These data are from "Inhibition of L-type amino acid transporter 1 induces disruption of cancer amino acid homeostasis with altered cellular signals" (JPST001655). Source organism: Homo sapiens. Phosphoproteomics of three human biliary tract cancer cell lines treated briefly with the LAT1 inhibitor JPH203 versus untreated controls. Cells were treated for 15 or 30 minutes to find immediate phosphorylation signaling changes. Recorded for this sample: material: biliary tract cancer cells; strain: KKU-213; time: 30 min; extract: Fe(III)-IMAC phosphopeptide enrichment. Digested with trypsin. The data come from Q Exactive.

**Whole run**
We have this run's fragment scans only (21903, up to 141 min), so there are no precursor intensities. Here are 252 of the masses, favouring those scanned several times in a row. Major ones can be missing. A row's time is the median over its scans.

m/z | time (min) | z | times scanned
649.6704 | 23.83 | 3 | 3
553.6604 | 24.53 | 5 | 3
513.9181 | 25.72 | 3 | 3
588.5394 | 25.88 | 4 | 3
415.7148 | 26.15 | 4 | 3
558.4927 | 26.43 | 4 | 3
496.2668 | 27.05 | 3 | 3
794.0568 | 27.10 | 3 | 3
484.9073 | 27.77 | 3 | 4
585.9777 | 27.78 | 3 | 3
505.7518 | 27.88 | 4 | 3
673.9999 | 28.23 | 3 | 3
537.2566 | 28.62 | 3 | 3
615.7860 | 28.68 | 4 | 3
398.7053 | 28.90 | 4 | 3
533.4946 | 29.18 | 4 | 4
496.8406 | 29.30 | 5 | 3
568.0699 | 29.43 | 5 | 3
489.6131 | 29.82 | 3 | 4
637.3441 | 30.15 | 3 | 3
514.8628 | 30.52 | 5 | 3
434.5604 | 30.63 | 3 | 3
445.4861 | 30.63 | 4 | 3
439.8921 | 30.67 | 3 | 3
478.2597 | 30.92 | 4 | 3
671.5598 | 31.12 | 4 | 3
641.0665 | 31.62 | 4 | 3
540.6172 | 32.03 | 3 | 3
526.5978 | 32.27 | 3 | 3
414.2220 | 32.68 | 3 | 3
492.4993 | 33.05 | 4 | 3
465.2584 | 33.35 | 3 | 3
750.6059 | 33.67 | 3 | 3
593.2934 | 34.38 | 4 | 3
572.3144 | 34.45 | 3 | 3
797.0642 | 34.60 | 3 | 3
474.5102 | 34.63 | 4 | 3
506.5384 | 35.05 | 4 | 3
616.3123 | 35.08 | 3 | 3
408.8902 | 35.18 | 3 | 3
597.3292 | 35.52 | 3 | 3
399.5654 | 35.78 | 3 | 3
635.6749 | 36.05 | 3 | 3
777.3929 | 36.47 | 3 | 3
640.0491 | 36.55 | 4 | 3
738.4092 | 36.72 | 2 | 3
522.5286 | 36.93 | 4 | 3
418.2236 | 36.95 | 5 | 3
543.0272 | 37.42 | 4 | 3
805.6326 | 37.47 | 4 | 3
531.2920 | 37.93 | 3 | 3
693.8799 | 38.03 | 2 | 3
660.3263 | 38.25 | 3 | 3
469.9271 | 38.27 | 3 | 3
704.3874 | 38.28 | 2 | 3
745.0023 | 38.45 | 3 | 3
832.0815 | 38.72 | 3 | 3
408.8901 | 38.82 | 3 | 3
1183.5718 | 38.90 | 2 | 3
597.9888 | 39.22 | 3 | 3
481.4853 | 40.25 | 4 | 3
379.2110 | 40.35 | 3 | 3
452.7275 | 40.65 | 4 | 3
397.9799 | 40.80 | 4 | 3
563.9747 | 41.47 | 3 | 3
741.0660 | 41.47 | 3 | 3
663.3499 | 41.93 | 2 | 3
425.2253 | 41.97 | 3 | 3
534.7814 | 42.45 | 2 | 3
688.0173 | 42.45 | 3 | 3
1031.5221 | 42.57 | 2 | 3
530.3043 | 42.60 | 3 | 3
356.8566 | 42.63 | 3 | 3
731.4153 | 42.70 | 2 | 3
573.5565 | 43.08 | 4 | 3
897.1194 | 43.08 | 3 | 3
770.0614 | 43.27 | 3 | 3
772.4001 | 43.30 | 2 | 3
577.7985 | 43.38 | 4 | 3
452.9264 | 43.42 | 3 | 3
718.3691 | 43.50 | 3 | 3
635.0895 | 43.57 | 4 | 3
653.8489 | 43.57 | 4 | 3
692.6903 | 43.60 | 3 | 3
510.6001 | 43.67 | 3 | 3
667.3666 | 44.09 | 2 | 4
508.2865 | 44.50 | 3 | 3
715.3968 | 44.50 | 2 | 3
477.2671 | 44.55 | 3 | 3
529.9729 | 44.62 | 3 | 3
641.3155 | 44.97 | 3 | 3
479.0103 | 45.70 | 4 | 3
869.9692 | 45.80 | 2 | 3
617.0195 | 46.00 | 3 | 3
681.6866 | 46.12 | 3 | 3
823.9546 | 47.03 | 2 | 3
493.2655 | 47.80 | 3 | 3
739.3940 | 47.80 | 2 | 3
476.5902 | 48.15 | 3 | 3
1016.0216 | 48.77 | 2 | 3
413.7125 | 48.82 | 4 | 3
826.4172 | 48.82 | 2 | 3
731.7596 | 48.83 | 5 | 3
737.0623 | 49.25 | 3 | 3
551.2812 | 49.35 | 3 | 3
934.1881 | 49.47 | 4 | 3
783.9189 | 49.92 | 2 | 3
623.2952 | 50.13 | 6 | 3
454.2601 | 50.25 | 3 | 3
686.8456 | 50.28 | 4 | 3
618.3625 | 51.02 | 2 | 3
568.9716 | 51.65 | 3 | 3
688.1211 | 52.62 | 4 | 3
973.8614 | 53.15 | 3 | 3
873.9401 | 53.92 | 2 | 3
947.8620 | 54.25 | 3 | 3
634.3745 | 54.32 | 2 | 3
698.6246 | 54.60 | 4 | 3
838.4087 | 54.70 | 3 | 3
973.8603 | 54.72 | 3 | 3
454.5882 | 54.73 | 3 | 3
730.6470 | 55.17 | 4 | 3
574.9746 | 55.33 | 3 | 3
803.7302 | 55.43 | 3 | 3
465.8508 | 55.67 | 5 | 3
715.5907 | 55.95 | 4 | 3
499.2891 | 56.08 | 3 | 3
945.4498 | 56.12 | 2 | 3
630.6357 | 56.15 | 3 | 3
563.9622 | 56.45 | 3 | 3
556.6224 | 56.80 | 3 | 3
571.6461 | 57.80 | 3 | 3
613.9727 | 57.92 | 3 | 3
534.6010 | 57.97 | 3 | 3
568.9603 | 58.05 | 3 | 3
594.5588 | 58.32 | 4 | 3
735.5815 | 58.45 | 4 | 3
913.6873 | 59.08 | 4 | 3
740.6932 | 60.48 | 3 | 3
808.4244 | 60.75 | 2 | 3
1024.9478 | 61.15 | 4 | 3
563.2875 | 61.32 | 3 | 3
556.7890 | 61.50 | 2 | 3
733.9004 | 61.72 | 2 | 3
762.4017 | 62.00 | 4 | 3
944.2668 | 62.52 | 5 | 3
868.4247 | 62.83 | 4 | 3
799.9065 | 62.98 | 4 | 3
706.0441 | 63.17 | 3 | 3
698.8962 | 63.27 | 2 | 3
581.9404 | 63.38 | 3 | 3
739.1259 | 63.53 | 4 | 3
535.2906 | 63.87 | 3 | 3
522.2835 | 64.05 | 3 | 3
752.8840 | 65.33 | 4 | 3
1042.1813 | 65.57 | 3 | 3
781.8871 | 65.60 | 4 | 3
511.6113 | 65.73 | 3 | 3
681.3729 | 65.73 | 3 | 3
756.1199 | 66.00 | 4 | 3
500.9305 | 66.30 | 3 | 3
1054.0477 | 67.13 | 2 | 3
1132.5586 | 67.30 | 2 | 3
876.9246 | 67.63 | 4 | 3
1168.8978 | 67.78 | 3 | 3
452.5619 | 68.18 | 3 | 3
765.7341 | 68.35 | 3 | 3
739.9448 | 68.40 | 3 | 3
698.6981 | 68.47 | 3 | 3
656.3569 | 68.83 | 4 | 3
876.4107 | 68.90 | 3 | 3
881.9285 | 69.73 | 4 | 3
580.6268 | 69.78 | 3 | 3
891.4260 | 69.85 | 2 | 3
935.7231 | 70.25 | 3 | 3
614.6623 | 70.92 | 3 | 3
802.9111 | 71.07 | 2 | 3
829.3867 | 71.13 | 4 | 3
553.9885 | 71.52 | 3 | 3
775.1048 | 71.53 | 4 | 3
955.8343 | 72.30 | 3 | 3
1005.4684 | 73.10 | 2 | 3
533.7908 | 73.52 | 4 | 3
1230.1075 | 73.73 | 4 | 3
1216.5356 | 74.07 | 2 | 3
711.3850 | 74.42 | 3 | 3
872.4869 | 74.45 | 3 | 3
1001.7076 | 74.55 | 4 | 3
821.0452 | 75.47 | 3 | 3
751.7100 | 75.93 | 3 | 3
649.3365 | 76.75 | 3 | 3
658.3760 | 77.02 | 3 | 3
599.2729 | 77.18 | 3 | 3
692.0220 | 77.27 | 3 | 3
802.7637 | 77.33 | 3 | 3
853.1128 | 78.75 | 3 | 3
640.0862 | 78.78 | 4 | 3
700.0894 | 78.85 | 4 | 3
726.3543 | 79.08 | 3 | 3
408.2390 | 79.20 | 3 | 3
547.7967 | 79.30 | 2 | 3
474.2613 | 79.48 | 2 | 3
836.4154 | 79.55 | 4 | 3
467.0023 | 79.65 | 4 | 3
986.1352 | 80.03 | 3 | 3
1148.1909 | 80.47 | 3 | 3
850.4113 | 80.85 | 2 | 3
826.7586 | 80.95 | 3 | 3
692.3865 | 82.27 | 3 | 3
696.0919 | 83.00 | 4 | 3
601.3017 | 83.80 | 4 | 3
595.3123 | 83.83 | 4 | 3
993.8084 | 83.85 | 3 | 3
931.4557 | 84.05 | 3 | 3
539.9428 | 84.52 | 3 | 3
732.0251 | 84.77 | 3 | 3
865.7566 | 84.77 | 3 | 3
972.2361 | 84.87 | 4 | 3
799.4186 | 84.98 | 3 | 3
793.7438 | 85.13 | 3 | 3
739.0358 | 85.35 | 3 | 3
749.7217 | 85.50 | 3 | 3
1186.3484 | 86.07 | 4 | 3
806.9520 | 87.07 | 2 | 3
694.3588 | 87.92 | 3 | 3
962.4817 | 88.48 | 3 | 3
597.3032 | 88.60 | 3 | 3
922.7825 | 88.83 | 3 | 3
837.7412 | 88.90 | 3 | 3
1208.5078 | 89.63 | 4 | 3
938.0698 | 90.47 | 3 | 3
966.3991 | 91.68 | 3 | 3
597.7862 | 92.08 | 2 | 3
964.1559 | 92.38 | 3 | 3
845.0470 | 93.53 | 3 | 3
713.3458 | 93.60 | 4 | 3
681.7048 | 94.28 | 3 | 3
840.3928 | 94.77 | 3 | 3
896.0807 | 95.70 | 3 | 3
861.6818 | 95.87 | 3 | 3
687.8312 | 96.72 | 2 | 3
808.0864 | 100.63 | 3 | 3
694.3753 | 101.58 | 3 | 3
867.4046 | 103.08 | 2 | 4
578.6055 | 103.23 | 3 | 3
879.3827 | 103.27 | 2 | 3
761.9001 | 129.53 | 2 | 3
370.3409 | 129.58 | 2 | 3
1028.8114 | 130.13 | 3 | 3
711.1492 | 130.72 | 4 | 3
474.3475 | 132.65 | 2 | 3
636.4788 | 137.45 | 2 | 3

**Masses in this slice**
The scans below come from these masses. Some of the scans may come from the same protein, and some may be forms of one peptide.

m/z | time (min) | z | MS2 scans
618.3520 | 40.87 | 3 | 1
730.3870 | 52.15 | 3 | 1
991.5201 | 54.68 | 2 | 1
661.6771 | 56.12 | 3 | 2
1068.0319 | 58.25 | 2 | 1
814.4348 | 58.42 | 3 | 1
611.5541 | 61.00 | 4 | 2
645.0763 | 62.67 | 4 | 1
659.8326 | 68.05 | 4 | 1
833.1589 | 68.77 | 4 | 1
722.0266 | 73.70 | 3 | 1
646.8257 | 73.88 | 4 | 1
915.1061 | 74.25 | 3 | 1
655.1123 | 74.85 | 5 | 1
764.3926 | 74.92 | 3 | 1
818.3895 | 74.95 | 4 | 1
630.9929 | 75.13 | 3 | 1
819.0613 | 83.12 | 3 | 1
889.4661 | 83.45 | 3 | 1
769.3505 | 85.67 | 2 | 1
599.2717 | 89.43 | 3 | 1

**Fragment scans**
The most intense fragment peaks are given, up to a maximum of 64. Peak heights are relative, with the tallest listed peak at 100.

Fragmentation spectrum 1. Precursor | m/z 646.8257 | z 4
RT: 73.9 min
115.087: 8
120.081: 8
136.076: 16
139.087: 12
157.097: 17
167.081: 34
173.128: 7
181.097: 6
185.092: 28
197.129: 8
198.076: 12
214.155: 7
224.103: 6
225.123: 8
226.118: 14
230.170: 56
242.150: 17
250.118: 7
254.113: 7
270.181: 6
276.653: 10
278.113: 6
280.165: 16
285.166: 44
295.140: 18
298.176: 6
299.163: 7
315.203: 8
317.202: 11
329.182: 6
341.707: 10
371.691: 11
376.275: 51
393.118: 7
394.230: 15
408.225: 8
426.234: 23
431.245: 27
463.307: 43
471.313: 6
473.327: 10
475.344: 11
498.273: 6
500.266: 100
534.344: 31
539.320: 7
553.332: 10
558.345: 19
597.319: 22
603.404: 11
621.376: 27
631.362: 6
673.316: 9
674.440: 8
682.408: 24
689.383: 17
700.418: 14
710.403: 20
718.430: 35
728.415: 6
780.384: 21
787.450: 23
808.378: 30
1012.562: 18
Assignment: (+229.16)-SNS(+79.97)PLPSIQLQPQS(+79.97)PSASK(+229.16)
Assignment confidence: confident
From: Protocadherin-1 (PCDH1, Q08174)
Peak annotations:
y1: 376.275
y2: 463.307
y3: 534.344
y4: 621.376
y5: 718.430
b1: 317.202
b2: 431.245
b5: 808.378
y5-H2O: 700.418
y6-H3PO4: 787.450
y6-H3PO4++: 394.230
y8-H3PO4: 1012.562
b3-H3PO4: 500.266
b4-H3PO4: 597.319
b5-H3PO4: 710.403
a5: 780.384
internal PS-CO: 157.097
internal PS-H2O: 167.081
internal PS: 185.092
internal IQ-CO: 214.155
internal QP: 226.118
internal IQ: 242.150
internal LPS-H2O: 280.165
internal LPS: 298.176
internal SIQ: 329.182
internal PQS(+79.97): 393.118
internal PSIQ: 426.234
internal PSIQL: 539.320
cleaved tag: 230.170

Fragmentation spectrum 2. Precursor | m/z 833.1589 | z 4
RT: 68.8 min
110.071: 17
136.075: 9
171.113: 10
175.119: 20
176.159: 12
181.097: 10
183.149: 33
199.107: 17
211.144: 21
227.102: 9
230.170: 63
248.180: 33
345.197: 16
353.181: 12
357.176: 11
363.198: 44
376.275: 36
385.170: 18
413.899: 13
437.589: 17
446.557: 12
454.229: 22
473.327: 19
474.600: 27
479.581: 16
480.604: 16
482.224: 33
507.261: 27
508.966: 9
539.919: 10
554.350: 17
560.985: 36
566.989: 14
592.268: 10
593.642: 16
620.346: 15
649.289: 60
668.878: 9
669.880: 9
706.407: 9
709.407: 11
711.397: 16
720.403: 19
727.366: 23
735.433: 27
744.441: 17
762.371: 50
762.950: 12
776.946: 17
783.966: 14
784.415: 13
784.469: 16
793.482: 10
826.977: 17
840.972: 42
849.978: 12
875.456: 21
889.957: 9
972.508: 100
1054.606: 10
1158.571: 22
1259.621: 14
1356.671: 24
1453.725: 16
Assignment: (+229.16)-DGRGS(+79.97)EK(+229.16)S(+79.97)VTIQPPTGEPLLGNDSTR
Assignment confidence: doubtful
Other candidates: (+229.16)-DGRGS(+79.97)EK(+229.16)SVT(+79.97)IQPPTGEPLLGNDSTR - doubtful; (+229.16)-DGRGSEK(+229.16)S(+79.97)VT(+79.97)IQPPTGEPLLGNDSTR - doubtful
From: Vang-like protein 1 (VANGL1, Q8TAA9)
Peak annotations (top candidate):
y1: 175.119
y3: 363.198
y5: 592.268
y6: 649.289
y7: 762.371
y8: 875.456
y9: 972.508
y11: 1158.571
y12: 1259.621
y13: 1356.671
y14: 1453.725
y14++: 727.366
b1: 345.197
b12-H3PO4++: 889.957
internal PPTG: 353.181
internal PTGE: 385.170
internal PPTGE: 482.224
cleaved tag: 230.170

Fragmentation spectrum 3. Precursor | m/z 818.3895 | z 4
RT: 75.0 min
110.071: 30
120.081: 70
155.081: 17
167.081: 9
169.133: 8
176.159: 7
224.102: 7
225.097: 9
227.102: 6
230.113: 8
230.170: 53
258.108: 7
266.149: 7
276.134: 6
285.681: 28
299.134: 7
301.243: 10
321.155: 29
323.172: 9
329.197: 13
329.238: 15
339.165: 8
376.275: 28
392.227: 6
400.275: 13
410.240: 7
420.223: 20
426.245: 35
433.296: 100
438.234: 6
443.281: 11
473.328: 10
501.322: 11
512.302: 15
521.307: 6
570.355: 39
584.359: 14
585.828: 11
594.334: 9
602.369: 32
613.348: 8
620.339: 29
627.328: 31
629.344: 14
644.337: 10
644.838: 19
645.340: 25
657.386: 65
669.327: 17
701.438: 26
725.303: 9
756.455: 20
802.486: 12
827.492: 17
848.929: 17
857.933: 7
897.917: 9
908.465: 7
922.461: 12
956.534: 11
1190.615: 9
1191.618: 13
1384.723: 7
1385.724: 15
Assignment: (+229.16)-VNSN(+0.98)GK(+229.16)ES(+79.97)PGS(+79.97)SEFFQEAVSHGK(+229.16)
Assignment confidence: fairly confident
From: Mesoderm induction early response protein 1 (MIER1, Q8N108)
Peak annotations:
y1: 376.275
y2: 433.296
y3: 570.355
y3++: 285.681
y4: 657.386
y4++: 329.197
y5: 756.455
y6: 827.492
y7: 956.534
b1: 329.238
b2: 443.281
b4: 645.340
b3-H2O: 512.302
b4-H2O: 627.328
b6-H2O++: 521.307
b7-H2O++: 585.828
b8-H3PO4++: 629.344
b8-H2O++: 669.327
b13-H3PO4++: 897.917
a1: 301.243
internal PG: 155.081
internal SH: 225.097
internal QE-CO: 230.113
internal QE: 258.108
internal FQ: 276.134
Imm-H: 110.071
Imm-F: 120.081
cleaved tag: 230.170

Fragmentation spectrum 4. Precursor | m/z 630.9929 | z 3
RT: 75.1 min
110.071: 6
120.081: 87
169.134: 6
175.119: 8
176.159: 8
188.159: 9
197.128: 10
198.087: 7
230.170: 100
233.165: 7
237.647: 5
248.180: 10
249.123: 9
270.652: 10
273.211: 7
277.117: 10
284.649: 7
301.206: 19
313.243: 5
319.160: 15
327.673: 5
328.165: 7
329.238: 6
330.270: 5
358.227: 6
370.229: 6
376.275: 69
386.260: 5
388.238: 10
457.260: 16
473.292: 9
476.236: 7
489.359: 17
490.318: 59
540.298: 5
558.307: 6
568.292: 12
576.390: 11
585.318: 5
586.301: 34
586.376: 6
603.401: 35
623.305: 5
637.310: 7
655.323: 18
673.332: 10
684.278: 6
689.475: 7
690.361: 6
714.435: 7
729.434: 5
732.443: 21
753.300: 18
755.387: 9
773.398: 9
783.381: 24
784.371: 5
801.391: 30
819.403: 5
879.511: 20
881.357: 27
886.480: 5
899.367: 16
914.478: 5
Assignment: (+229.16)-ASS(+79.97)ESQIFELNK(+229.16)
Assignment confidence: fairly confident
Other candidates: (+229.16)-AS(+79.97)SESQIFELNK(+229.16) - doubtful
From: Melanophilin (MLPH, Q9BV36)
Peak annotations (top candidate):
y1: 376.275
y2: 490.318
y3: 603.401
y4: 732.443
y5: 879.511
b1: 301.206
b2: 388.238
b4: 684.278
b6: 899.367
y2-NH3: 473.292
y3-NH3: 586.376
y4-H2O: 714.435
b2-H2O: 370.229
b3-H3PO4: 457.260
b4-H3PO4: 586.301
b5-H3PO4: 673.332
b5-H2O: 753.300
b6-H3PO4: 801.391
b6-H2O: 881.357
b7-H3PO4: 914.478
a1: 273.211
internal FE-CO: 249.123
internal FE: 277.117
Imm-F: 120.081
cleaved tag: 230.170

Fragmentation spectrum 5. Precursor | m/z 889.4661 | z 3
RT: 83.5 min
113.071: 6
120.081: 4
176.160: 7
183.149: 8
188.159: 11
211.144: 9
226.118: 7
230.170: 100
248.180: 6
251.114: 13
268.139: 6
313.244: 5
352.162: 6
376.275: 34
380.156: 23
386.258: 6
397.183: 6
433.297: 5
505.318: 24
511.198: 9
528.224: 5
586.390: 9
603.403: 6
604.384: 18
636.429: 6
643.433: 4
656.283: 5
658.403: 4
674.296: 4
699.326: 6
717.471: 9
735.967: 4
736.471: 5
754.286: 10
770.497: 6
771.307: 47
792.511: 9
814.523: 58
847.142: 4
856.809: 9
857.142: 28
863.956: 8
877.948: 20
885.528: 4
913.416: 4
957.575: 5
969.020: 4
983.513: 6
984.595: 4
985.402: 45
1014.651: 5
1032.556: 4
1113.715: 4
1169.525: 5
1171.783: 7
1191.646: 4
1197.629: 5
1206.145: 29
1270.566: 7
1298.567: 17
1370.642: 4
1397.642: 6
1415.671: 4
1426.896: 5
Assignment: (+42.01)-S(+79.97)REMQDVDLAEVK(+229.16)PLVEK(+229.16)
Assignment confidence: confident
From: Protein NDRG1 (NDRG1, Q92597)
Peak annotations:
y1: 376.275
y2: 505.318
y3: 604.384
y4: 717.471
y5: 814.523
y6: 1171.783
y6++: 586.390
y9++: 735.967
y10++: 792.511
b2-H3PO4: 268.139
b3-H3PO4: 397.183
b4-H3PO4: 528.224
b5-H3PO4: 656.283
b6-H3PO4: 771.307
b8-H3PO4: 985.402
b10-H3PO4: 1169.525
b11-H3PO4: 1298.567
b12-H3PO4: 1397.642
b12-H3PO4++: 699.326
b13-H3PO4++: 877.948
b16-H3PO4++: 1032.556
precursor-H3PO4+++: 856.809
internal PL-CO: 183.149
internal PL: 211.144
cleaved tag: 230.170
y9++ 13C: 736.471

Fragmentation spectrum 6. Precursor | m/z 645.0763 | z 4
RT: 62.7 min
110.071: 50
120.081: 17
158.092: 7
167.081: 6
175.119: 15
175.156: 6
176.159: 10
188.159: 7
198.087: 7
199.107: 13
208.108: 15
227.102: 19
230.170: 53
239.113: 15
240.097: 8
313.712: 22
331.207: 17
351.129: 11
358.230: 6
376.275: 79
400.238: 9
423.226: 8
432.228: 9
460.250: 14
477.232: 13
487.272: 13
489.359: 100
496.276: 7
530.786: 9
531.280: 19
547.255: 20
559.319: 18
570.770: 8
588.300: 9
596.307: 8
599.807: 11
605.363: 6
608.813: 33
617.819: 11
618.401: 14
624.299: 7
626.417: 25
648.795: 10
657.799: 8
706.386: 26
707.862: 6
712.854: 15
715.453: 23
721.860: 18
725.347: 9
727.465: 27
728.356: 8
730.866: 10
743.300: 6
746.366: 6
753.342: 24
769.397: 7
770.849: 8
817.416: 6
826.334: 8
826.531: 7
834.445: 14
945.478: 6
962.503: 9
Assignment: (+229.16)-SDDSK(+229.16)S(+79.97)SS(+79.97)PELVTHLK(+229.16)
Assignment confidence: tentative
Other candidates: (+229.16)-SDDS(+79.97)K(+229.16)SSS(+79.97)PELVTHLK(+229.16) - doubtful; (+229.16)-SDDSK(+229.16)S(+79.97)S(+79.97)SPELVTHLK(+229.16) - doubtful; (+229.16)-SDDSK(+229.16)SS(+79.97)S(+79.97)PELVTHLK(+229.16) - doubtful
From: Rho GTPase-activating protein 1 (ARHGAP1, Q07960)
Peak annotations (top candidate):
y1: 376.275
y2: 489.359
y3: 626.417
y3++: 313.712
y4: 727.465
y5: 826.531
b2: 432.228
b3: 547.255
b5++: 496.276
b5-H2O++: 487.272
b6-H3PO4++: 530.786
b6-H2O++: 570.770
b8-H3PO4++: 657.799
b10-H3PO4++: 770.849
Imm-H: 110.071
cleaved tag: 230.170

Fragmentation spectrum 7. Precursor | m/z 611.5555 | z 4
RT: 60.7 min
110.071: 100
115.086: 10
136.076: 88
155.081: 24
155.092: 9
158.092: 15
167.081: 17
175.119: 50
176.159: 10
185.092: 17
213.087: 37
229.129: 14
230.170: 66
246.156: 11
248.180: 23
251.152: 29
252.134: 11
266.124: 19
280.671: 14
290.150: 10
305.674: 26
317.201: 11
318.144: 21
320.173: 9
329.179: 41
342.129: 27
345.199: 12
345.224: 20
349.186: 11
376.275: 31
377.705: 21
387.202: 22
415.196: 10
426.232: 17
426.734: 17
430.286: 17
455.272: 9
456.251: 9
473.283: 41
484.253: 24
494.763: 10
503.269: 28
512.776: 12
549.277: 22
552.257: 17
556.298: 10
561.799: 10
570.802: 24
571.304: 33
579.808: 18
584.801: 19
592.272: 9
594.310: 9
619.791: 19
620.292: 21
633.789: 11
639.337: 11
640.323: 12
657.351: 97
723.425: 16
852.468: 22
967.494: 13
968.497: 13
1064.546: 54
Assignment: (+229.16)-DRSS(+79.97)PPPGYIPDELHQVAR
Assignment confidence: fairly confident
Other candidates: (+229.16)-DRS(+79.97)SPPPGYIPDELHQVAR - doubtful
From: Mitogen-activated protein kinase kinase kinase 2 (MAP3K2, Q9Y2U5)
Peak annotations (top candidate):
y1: 175.119
y2: 246.156
y3: 345.224
y4: 473.283
y5++: 305.674
y6: 723.425
y7: 852.468
y7++: 426.734
y8: 967.494
y8++: 484.253
y9: 1064.546
b1: 345.199
b2++: 251.152
b8++: 552.257
b9++: 633.789
y1-NH3: 158.092
y2-NH3: 229.129
y4-H2O: 455.272
y4-NH3: 456.251
b3-NH3: 571.304
b4-H3PO4: 657.351
b4-H3PO4++: 329.179
b5-H3PO4++: 377.705
b6-H3PO4++: 426.232
b8-H3PO4++: 503.269
b9-H3PO4++: 584.801
a1: 317.201
internal PG: 155.081
internal PD-CO: 185.092
internal PD: 213.087
internal PPG: 252.134
internal HQ: 266.124
internal PGY: 318.144
internal PDE: 342.129
internal PPPG: 349.186
internal PPGY: 415.196
internal PDELH: 592.272
Imm-H: 110.071
Imm-Y: 136.076
cleaved tag: 230.170
y8 13C: 968.497

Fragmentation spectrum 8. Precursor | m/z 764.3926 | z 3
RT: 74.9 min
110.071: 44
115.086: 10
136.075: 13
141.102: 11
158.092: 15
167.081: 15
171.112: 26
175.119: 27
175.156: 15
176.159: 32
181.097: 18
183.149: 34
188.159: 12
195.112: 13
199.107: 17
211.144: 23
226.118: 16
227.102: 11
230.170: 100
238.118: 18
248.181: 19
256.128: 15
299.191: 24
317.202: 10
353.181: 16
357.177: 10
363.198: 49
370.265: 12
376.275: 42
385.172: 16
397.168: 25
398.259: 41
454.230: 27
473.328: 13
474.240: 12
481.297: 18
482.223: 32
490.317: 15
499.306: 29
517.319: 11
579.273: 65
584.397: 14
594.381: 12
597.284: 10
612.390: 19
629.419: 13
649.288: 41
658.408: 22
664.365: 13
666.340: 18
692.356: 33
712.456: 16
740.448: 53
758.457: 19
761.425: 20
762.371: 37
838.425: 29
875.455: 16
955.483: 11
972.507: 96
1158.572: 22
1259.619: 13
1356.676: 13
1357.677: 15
Assignment: (+229.16)-S(+79.97)VTIQPPTGEPLLGNDSTR
Assignment confidence: fairly confident
From: Vang-like protein 1 (VANGL1, Q8TAA9)
Peak annotations:
y1: 175.119
y3: 363.198
y6: 649.288
y7: 762.371
y8: 875.455
y9: 972.507
y11: 1158.572
y12: 1259.619
y13: 1356.676
b1: 397.168
b3: 597.284
b5: 838.425
y1-NH3: 158.092
y9-NH3: 955.483
b2-H3PO4: 398.259
b3-H3PO4: 499.306
b3-H2O: 579.273
b4-H3PO4: 612.390
b4-H2O: 692.356
b5-H3PO4: 740.448
internal LG: 171.112
internal PT-H2O: 181.097
internal PL-CO: 183.149
internal PP: 195.112
internal PT: 199.107
internal PL: 211.144
internal QP: 226.118
internal EP: 227.102
internal PTG-H2O: 238.118
internal PTG: 256.128
internal PPTG: 353.181
internal PTGE: 385.172
internal PPTGE: 482.223
cleaved tag: 230.170
y13 13C: 1357.677

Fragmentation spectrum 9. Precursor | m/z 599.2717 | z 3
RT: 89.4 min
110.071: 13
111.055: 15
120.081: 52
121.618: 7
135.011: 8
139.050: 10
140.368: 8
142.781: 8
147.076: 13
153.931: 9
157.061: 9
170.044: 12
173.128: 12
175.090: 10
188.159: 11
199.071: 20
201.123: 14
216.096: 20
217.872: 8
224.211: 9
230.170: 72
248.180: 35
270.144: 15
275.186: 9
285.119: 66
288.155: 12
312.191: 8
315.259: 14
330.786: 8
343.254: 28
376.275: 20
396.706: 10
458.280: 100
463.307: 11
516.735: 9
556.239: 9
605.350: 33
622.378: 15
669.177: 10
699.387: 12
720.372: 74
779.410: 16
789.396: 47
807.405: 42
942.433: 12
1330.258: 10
Assignment: (+229.16)-IDFDSVSSIMASS(+79.97)Q
Assignment confidence: tentative
Other candidates: (+229.16)-IDFDSVS(+79.97)SIMASSQ - doubtful; (+229.16)-IDFDSVSS(+79.97)IMASSQ - doubtful; (+229.16)-IDFDSVSSIMAS(+79.97)SQ - doubtful
From: Eukaryotic translation initiation factor 3 subunit K (EIF3K, Q9UBQ5)
Peak annotations (top candidate):
y1: 147.076
b1: 343.254
b2: 458.280
b3: 605.350
b4: 720.372
b5: 807.405
y2-H3PO4: 216.096
b5-H2O: 789.396
a1: 315.259
a5: 779.410
internal SI-CO: 173.128
internal SI: 201.123
internal SSI-H2O: 270.144
internal SSI: 288.155
Imm-F: 120.081
cleaved tag: 230.170

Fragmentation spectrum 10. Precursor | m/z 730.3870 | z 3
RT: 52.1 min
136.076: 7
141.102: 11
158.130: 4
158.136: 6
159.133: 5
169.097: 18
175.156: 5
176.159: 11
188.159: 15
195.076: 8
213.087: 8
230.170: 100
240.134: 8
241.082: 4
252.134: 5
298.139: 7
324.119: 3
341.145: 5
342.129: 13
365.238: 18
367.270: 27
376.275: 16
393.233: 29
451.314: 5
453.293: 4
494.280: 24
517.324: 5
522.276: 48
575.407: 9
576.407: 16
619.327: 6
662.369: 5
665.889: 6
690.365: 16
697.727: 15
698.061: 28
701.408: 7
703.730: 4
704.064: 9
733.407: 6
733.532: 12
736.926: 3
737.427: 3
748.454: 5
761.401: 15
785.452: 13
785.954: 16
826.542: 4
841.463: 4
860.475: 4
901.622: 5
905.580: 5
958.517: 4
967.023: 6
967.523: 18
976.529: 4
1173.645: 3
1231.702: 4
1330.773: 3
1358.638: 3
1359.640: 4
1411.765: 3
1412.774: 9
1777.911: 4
Assignment: (+229.16)-YEPAAVS(+79.97)EQGDK(+229.16)K(+229.16)
Assignment confidence: confident
From: Sodium/potassium-transporting ATPase subunit alpha-1 (ATP1A1, P05023)
Peak annotations:
y1: 376.275
y2: 733.532
y2++: 367.270
y4: 905.580
y4++: 453.293
y5++: 517.324
b1: 393.233
b2: 522.276
b3: 619.327
b4: 690.365
b5: 761.401
b6: 860.475
y7-H3PO4: 1231.702
y8-H3PO4: 1330.773
y8-H3PO4++: 665.889
y9-H3PO4++: 701.408
y10-H3PO4++: 736.926
y11-H3PO4++: 785.452
b11-H3PO4: 1358.638
a1: 365.238
a2: 494.280
a4: 662.369
a5: 733.407
precursor-H3PO4+++: 697.727
internal PA-CO: 141.102
internal PA: 169.097
internal PAA: 240.134
internal EPA: 298.139
Imm-Y: 136.076
cleaved tag: 230.170
precursor-H3PO4+++ 13C: 698.061
y10-H3PO4++ 13C: 737.427
y11-H3PO4++ 13C: 785.954
b11-H3PO4 13C: 1359.640

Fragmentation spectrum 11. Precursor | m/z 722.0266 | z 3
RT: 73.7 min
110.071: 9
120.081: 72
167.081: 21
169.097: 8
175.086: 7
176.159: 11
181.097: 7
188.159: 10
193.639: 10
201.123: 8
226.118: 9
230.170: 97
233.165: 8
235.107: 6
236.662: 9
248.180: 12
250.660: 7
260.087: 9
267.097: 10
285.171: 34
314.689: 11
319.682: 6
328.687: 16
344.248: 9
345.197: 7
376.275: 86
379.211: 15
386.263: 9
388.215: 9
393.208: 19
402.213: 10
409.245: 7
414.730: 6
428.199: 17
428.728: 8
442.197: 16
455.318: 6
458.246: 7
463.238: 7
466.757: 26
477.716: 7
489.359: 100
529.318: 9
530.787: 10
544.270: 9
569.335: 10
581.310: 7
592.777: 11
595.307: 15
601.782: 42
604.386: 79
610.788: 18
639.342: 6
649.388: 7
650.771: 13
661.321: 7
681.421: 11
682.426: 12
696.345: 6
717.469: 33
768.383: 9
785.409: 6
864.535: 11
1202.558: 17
Assignment: (+229.16)-RNS(+79.97)SEASSGDFLDLK(+229.16)
Assignment confidence: fairly confident
From: Jupiter microtubule associated homolog 1 (JPT1, Q9UK76)
Peak annotations:
y1: 376.275
y2: 489.359
y3: 604.386
y4: 717.469
y5: 864.535
b1++: 193.639
b2++: 250.660
b5++: 442.197
b6++: 477.716
b10++: 650.771
b3-H3PO4: 569.335
b3-H3PO4++: 285.171
b4-H3PO4++: 328.687
b5-H3PO4: 785.409
b5-H3PO4++: 393.208
b6-H3PO4++: 428.728
b9-H3PO4++: 544.270
b10-H3PO4: 1202.558
b10-H3PO4++: 601.782
internal SGD: 260.087
Imm-F: 120.081
cleaved tag: 230.170

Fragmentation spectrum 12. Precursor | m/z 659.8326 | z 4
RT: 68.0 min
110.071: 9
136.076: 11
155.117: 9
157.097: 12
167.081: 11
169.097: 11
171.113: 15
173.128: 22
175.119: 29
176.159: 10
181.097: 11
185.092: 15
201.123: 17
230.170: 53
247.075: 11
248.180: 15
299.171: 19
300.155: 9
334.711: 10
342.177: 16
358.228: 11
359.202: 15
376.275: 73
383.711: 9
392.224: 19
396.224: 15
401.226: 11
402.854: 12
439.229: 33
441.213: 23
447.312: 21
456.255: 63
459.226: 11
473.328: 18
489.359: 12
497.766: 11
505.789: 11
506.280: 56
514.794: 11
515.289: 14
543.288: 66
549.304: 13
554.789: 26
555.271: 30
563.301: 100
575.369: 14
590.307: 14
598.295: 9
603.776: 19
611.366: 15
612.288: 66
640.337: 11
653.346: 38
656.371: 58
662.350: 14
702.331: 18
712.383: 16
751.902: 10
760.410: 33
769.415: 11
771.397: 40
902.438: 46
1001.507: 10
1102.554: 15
Assignment: (+229.16)-RRGS(+79.97)DIDNPTLTVMDISPPSR
Assignment confidence: confident
From: Mitogen-activated protein kinase kinase kinase 2 (MAP3K2, Q9Y2U5)
Peak annotations:
y1: 175.119
y3: 359.202
y4: 456.255
y5: 543.288
y6: 656.371
y7: 771.397
y8: 902.438
y9: 1001.507
y10: 1102.554
b5++: 441.213
b7++: 555.271
b8++: 612.288
y3-NH3: 342.177
y4-NH3: 439.229
b4-H3PO4++: 334.711
b5-H3PO4++: 392.224
b7-H3PO4++: 506.280
b8-H3PO4++: 563.301
b8-NH3++: 603.776
b10-H3PO4++: 662.350
b10-H2O++: 702.331
b12-H3PO4++: 769.415
internal SP-CO: 157.097
internal SP-H2O: 167.081
internal TV-CO: 173.128
internal SP: 185.092
internal TV: 201.123
internal MD: 247.075
internal VMDI: 459.226
cleaved tag: 230.170

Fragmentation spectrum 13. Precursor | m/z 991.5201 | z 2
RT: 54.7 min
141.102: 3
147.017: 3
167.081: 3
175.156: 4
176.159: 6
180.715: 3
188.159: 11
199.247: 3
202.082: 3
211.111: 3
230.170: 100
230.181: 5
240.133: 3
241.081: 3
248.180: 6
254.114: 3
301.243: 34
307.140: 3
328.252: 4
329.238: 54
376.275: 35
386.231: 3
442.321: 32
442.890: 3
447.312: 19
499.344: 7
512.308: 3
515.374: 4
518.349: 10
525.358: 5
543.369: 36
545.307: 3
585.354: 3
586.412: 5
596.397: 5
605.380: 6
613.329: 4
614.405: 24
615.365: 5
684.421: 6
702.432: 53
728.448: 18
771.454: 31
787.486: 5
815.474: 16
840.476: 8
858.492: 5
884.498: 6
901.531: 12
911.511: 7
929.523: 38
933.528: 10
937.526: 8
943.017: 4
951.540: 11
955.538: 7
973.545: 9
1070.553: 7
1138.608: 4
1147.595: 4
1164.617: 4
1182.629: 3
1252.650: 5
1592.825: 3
Assignment: (+229.16)-VLTANSNPSS(+79.97)PSAAK(+229.16)
Assignment confidence: confident
From: MRG/MORF4L-binding protein (MRGBP, Q9NV56)
Peak annotations:
y1: 376.275
y2: 447.312
y3: 518.349
y4: 605.380
y5: 702.432
b1: 329.238
b2: 442.321
b3: 543.369
b4: 614.405
b5: 728.448
b6: 815.474
b7: 929.523
y5-H2O: 684.421
y6-H3PO4: 771.454
y7-H3PO4: 858.492
y8-H3PO4: 955.538
b3-H2O: 525.358
b4-H2O: 596.397
b7-H2O: 911.511
b10-H3PO4: 1182.629
a1: 301.243
a3: 515.374
a4: 586.412
a6: 787.486
a7: 901.531
internal NS: 202.082
cleaved tag: 230.170

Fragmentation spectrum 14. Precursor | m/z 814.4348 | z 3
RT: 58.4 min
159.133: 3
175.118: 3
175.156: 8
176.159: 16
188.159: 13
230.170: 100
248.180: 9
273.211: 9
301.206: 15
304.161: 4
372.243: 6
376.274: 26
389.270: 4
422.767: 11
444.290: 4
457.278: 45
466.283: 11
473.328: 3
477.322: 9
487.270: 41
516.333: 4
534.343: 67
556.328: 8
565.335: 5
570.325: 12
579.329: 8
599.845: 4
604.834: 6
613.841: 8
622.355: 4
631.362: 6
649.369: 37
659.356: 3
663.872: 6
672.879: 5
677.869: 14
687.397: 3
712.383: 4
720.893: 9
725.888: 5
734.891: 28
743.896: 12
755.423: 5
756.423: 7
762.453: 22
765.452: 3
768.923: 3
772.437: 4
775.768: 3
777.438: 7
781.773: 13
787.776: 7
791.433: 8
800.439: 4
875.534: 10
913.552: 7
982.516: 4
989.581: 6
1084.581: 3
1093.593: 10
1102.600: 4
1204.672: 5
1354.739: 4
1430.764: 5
Assignment: (+229.16)-AADK(+229.16)S(+79.97)PESQNLIDGTK(+229.16)
Assignment confidence: confident
From: Zinc finger protein 532 (ZNF532, Q9HCE3)
Peak annotations:
y1: 376.274
y2: 477.322
y3: 534.343
y4: 649.369
y5: 762.453
y6: 875.534
y7: 989.581
y9: 1204.672
y11: 1430.764
b1: 301.206
b2: 372.243
b3: 487.270
b4++: 422.767
y3-H2O: 516.333
y4-H2O: 631.362
b5-H3PO4: 913.552
b5-H3PO4++: 457.278
b7-H3PO4++: 570.325
b8-H3PO4++: 613.841
b9-H3PO4: 1354.739
b9-H3PO4++: 677.869
b10-H3PO4++: 734.891
b11-H3PO4++: 791.433
a1: 273.211
precursor-H3PO4+++: 781.773
cleaved tag: 230.170

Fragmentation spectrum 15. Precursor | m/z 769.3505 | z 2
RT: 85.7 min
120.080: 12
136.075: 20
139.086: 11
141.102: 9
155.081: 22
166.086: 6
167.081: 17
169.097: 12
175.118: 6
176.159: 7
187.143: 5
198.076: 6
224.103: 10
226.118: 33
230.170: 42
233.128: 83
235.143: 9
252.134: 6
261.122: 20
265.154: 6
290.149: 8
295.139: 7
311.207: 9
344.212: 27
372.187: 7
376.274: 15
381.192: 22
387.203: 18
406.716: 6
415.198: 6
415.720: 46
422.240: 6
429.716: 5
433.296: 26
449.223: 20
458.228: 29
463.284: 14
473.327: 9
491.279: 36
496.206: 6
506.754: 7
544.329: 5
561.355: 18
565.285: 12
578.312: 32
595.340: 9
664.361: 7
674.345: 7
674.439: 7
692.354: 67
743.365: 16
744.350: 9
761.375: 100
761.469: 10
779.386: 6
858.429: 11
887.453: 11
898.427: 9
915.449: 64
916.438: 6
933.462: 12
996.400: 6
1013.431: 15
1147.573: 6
Assignment: (+229.16)-NFSNS(+79.97)PGPYVF
Assignment confidence: confident
From: Zinc finger and BTB domain-containing protein 38 (ZBTB38, Q8NAP3)
Peak annotations:
y1: 166.086
y2: 265.154
b1: 344.212
b2: 491.279
b3: 578.312
b4: 692.354
b7: 1013.431
b4-H2O: 674.345
b5-H3PO4: 761.375
b6-H3PO4: 858.429
b7-H3PO4: 915.449
b7-NH3: 996.400
a2: 463.284
a4: 664.361
internal PGP: 252.134
internal PGPY: 415.198
Imm-F: 120.080
Imm-Y: 136.075
cleaved tag: 230.170

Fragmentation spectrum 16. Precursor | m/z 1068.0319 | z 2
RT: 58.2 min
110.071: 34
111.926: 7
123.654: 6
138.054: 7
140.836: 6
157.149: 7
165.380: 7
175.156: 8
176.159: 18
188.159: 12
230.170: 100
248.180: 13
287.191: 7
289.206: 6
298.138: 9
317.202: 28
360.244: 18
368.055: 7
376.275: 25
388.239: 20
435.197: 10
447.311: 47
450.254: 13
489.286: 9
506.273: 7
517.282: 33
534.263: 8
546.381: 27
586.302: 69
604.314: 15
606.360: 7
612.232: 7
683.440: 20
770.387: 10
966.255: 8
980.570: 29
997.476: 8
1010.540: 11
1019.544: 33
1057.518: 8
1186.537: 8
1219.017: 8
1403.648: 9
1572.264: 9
Assignment: (+229.16)-SAESPSWT(+79.97)PAEHVAK(+229.16)
Assignment confidence: tentative
Other candidates: (+229.16)-SAESPS(+79.97)WTPAEHVAK(+229.16) - tentative; (+229.16)-SAES(+79.97)PSWTPAEHVAK(+229.16) - doubtful
From: Origin recognition complex subunit 1 (ORC1, Q13415)
Peak annotations (top candidate):
y1: 376.275
y2: 447.311
y3: 546.381
y4: 683.440
y7: 980.570
b1: 317.202
b2: 388.239
b3: 517.282
b4: 604.314
b4-H2O: 586.302
b6-H2O: 770.387
b8-H3PO4: 1057.518
a1: 289.206
a2: 360.244
a3: 489.286
internal PAE: 298.138
internal PAEH: 435.197
internal PAEHV: 534.263
Imm-H: 110.071
cleaved tag: 230.170

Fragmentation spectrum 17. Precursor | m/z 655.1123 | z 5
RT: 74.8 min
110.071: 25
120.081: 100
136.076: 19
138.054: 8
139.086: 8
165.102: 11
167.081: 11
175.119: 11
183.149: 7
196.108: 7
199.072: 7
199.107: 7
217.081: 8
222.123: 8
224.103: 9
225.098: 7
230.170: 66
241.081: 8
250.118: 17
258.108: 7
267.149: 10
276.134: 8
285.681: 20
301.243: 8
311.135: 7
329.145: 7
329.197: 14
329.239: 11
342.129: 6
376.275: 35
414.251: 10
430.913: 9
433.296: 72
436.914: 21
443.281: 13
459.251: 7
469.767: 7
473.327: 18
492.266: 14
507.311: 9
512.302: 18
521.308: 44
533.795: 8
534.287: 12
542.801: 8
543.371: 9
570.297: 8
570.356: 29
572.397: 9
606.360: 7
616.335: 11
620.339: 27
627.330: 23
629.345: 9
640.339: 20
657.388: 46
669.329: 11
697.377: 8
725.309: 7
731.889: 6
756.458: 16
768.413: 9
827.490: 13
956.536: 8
Assignment: (+229.16)-VNSN(+0.98)GK(+229.16)ES(+79.97)PGS(+79.97)SEFFQEAVSHGK(+229.16) via the M+1 peak
Assignment confidence: fairly confident
From: Mesoderm induction early response protein 1 (MIER1, Q8N108)
Peak annotations:
y1: 376.275
y2: 433.296
y3: 570.356
y3++: 285.681
y4: 657.388
y4++: 329.197
y5: 756.458
y6: 827.490
y6++: 414.251
y7: 956.536
y8++: 542.801
y9++: 616.335
b1: 329.239
b2: 443.281
y7-H2O++: 469.767
y8-H2O++: 533.795
y8-NH3++: 534.287
b3-H2O: 512.302
b4-H2O: 627.330
b6-H2O++: 521.308
b8-H3PO4++: 629.345
b8-H2O++: 669.329
a1: 301.243
internal SE-H2O: 199.072
internal SE: 217.081
internal SH: 225.098
internal QE: 258.108
internal FQ: 276.134
internal QEA-H2O: 311.135
internal QEA: 329.145
Imm-H: 110.071
Imm-F: 120.081
cleaved tag: 230.170

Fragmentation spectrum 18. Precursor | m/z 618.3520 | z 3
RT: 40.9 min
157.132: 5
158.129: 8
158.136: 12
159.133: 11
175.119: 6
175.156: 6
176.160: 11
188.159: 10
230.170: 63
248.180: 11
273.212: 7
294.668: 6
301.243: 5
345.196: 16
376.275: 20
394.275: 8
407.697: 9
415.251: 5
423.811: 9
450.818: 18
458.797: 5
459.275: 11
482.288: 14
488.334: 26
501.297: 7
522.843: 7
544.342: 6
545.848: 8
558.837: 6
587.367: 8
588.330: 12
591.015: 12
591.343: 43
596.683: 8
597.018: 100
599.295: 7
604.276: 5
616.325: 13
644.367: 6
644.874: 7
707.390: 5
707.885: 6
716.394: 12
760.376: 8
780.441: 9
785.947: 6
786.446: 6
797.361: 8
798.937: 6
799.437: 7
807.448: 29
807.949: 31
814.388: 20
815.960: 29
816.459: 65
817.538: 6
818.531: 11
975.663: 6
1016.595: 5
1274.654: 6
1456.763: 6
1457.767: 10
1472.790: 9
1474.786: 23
Assignment: (+229.16)-DRDM(+15.99)DELK(+229.16)K(+229.16)
Assignment confidence: fairly confident
From: Sodium/potassium-transporting ATPase subunit alpha-1 (ATP1A1, P05023)
Peak annotations:
y1: 376.275
y3++: 423.811
y4: 975.663
y4++: 488.334
y5++: 545.848
b1: 345.196
b2: 501.297
b3: 616.325
b3-NH3: 599.295
b5-CH4SO: 814.388
a3: 588.330
precursor-CH4SO+++: 597.018
cleaved tag: 230.170

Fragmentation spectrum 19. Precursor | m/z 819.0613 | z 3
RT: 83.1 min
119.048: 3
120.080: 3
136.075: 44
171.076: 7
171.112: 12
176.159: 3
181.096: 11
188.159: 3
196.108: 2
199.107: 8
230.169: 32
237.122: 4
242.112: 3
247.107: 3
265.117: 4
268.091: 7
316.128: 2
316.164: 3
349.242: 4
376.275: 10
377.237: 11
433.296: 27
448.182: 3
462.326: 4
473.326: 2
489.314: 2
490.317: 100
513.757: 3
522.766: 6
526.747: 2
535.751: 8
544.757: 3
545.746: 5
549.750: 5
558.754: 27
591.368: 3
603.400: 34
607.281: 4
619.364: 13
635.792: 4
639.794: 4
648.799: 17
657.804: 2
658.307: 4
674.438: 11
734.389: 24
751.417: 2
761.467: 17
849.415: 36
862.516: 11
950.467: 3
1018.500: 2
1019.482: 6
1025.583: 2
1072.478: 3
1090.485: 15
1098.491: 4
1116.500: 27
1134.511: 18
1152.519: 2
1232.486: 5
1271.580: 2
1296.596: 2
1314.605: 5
Assignment: (+229.16)-FLEDDTS(+79.97)DPTYTSALGGK(+229.16)
Assignment confidence: fairly confident
Other candidates: (+229.16)-FLEDDTSDPT(+79.97)YTSALGGK(+229.16) - doubtful
From: Ephrin type-B receptor 2 (EPHB2, P29323)
Peak annotations (top candidate):
y1: 376.275
y2: 433.296
y4: 603.400
y5: 674.438
y6: 761.467
y7: 862.516
y8: 1025.583
b1: 377.237
b2: 490.317
b3: 619.364
b4: 734.389
b5: 849.415
b6: 950.467
b8: 1232.486
b7-H3PO4: 1019.482
b8-H3PO4: 1134.511
a1: 349.242
a2: 462.326
a3: 591.368
internal LG: 171.112
internal PT-H2O: 181.096
internal PT: 199.107
internal TY-CO: 237.122
internal TY-H2O: 247.107
internal TY: 265.117
Imm-F: 120.080
Imm-Y: 136.075
cleaved tag: 230.169

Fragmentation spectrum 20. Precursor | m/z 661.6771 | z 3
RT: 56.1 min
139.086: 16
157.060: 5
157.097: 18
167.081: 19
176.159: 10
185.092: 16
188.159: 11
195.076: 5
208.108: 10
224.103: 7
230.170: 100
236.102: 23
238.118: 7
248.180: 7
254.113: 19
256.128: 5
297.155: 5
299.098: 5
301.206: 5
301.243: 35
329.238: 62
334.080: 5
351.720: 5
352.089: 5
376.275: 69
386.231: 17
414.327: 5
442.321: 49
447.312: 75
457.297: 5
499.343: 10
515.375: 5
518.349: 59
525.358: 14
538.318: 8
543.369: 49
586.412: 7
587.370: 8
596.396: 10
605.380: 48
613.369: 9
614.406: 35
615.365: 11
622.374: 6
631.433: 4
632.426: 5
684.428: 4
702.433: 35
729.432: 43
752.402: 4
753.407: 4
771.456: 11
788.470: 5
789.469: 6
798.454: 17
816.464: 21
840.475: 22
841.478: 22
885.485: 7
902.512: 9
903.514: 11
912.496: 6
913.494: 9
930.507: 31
Compared with scan 13, this peptide measures about 0.98 Da heavier. Recurring here: scan 13's b2, b3, b4, y1, y2, y3, y4 and y5. Shifted by that mass: that scan's b5 to 729.432.
Assignment: (+229.16)-VLTAN(+0.98)S(+79.97)NPSSPSAAK(+229.16)
Assignment confidence: fairly confident
From: MRG/MORF4L-binding protein (MRGBP, Q9NV56)
Peak annotations:
y1: 376.275
y2: 447.312
y3: 518.349
y4: 605.380
y5: 702.433
y5++: 351.720
y6: 789.469
b1: 329.238
b2: 442.321
b3: 543.369
b4: 614.406
b5: 729.432
y4-H2O: 587.370
y5-H2O: 684.428
y6-H2O: 771.456
y6-H2O++: 386.231
b3-H2O: 525.358
b4-H2O: 596.396
b6-H3PO4: 798.454
b7-H3PO4: 912.496
a1: 301.243
a2: 414.327
a3: 515.375
a4: 586.412
internal PS-CO: 157.097
internal PS-H2O: 167.081
internal PS: 185.092
internal PSA-H2O: 238.118
internal PSA: 256.128
cleaved tag: 230.170

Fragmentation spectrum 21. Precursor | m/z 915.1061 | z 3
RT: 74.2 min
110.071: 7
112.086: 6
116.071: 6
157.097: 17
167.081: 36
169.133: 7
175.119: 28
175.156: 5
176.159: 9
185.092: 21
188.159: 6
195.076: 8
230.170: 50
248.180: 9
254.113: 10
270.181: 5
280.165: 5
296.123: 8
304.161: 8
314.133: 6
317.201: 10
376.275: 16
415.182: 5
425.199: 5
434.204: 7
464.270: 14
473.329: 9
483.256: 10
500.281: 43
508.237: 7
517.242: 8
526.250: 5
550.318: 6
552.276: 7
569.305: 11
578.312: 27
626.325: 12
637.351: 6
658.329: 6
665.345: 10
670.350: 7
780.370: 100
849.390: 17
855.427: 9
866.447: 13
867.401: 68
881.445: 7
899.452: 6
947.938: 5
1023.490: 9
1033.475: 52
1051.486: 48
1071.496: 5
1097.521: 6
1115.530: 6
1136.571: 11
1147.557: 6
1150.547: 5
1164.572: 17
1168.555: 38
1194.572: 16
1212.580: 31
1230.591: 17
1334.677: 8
Assignment: (+229.16)-SFNSDSPSIIGVPSETQTS(+79.97)PVER
Assignment confidence: fairly confident
From: Uncharacterized protein KIAA1958 (KIAA1958, Q8N8K9)
Peak annotations:
y1: 175.119
y2: 304.161
y4: 500.281
b1: 317.201
b2: 464.270
b3: 578.312
b4: 665.345
b5: 780.370
b6: 867.401
b8: 1051.486
b9: 1164.572
b11: 1334.677
y4-NH3: 483.256
y5-H3PO4: 569.305
y6-H3PO4: 670.350
y8-H3PO4: 899.452
y10-H3PO4: 1115.530
y11-H3PO4: 1212.580
b6-H2O: 849.390
b8-H2O: 1033.475
a3: 550.318
a4: 637.351
a8: 1023.490
a9: 1136.571
internal GV: 157.097
internal SP-H2O: 167.081
internal SP: 185.092
internal IGV: 270.181
internal PSE-H2O: 296.123
internal PSE: 314.133
internal PSET: 415.182
Imm-R-NH3: 112.086
cleaved tag: 230.170

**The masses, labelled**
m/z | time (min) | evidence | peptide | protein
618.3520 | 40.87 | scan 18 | (+229.16)-DRDM(+15.99)DELK(+229.16)K(+229.16) | ATP1A1
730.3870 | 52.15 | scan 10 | (+229.16)-YEPAAVS(+79.97)EQGDK(+229.16)K(+229.16) | ATP1A1
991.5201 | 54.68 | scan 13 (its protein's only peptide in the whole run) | (+229.16)-VLTANSNPSS(+79.97)PSAAK(+229.16) | MRGBP (rests on one peptide)
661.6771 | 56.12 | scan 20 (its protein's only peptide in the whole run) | (+229.16)-VLTAN(+0.98)S(+79.97)NPSSPSAAK(+229.16) | MRGBP (rests on one peptide)
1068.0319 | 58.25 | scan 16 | (+229.16)-SAESPSWT(+79.97)PAEHVAK(+229.16) (site uncertain) | ORC1
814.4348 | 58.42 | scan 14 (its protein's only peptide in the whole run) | (+229.16)-AADK(+229.16)S(+79.97)PESQNLIDGTK(+229.16) | ZNF532 (rests on one peptide)
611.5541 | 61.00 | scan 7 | (+229.16)-DRSS(+79.97)PPPGYIPDELHQVAR (site uncertain) | MAP3K2
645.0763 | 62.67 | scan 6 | (+229.16)-SDDSK(+229.16)S(+79.97)SS(+79.97)PELVTHLK(+229.16) (site uncertain) | ARHGAP1
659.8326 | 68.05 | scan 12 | (+229.16)-RRGS(+79.97)DIDNPTLTVMDISPPSR | MAP3K2
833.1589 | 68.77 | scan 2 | (+229.16)-DGRGS(+79.97)EK(+229.16)S(+79.97)VTIQPPTGEPLLGNDSTR (site uncertain) | VANGL1
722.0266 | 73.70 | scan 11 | (+229.16)-RNS(+79.97)SEASSGDFLDLK(+229.16) | JPT1
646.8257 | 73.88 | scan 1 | (+229.16)-SNS(+79.97)PLPSIQLQPQS(+79.97)PSASK(+229.16) | PCDH1
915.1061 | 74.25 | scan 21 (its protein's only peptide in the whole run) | (+229.16)-SFNSDSPSIIGVPSETQTS(+79.97)PVER | KIAA1958 (rests on one peptide)
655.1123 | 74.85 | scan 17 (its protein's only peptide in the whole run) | (+229.16)-VNSN(+0.98)GK(+229.16)ES(+79.97)PGS(+79.97)SEFFQEAVSHGK(+229.16) via the M+1 peak | MIER1 (rests on one peptide)
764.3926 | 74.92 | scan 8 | (+229.16)-S(+79.97)VTIQPPTGEPLLGNDSTR | VANGL1
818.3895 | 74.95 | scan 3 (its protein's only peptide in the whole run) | (+229.16)-VNSN(+0.98)GK(+229.16)ES(+79.97)PGS(+79.97)SEFFQEAVSHGK(+229.16) | MIER1 (rests on one peptide)
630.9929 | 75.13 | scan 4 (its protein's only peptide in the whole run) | (+229.16)-ASS(+79.97)ESQIFELNK(+229.16) (site uncertain) | MLPH (rests on one peptide)
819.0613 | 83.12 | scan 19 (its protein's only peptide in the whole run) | (+229.16)-FLEDDTS(+79.97)DPTYTSALGGK(+229.16) (site uncertain) | EPHB2 (rests on one peptide)
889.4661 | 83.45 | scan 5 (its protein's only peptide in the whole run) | (+42.01)-S(+79.97)REMQDVDLAEVK(+229.16)PLVEK(+229.16) | NDRG1 (rests on one peptide)
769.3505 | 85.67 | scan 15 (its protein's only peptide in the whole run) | (+229.16)-NFSNS(+79.97)PGPYVF | ZBTB38 (rests on one peptide)
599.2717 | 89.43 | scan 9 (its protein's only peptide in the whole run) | (+229.16)-IDFDSVSSIMASS(+79.97)Q (site uncertain) | EIF3K (rests on one peptide)

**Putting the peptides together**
- Scans 2 and 8: 2 peptides of Vang-like protein 1 (VANGL1, Q8TAA9). These scans cover residues 38-63 of its 524 residues.
- Scans 7 and 12: 2 peptides of Mitogen-activated protein kinase kinase kinase 2 (MAP3K2, Q9Y2U5). These scans cover residues 161-179 and 328-348 of its 619 residues.
- Scans 10 and 18: 2 peptides of Sodium/potassium-transporting ATPase subunit alpha-1 (ATP1A1, P05023). These scans cover residues 10-22 and 29-37 of its 1023 residues.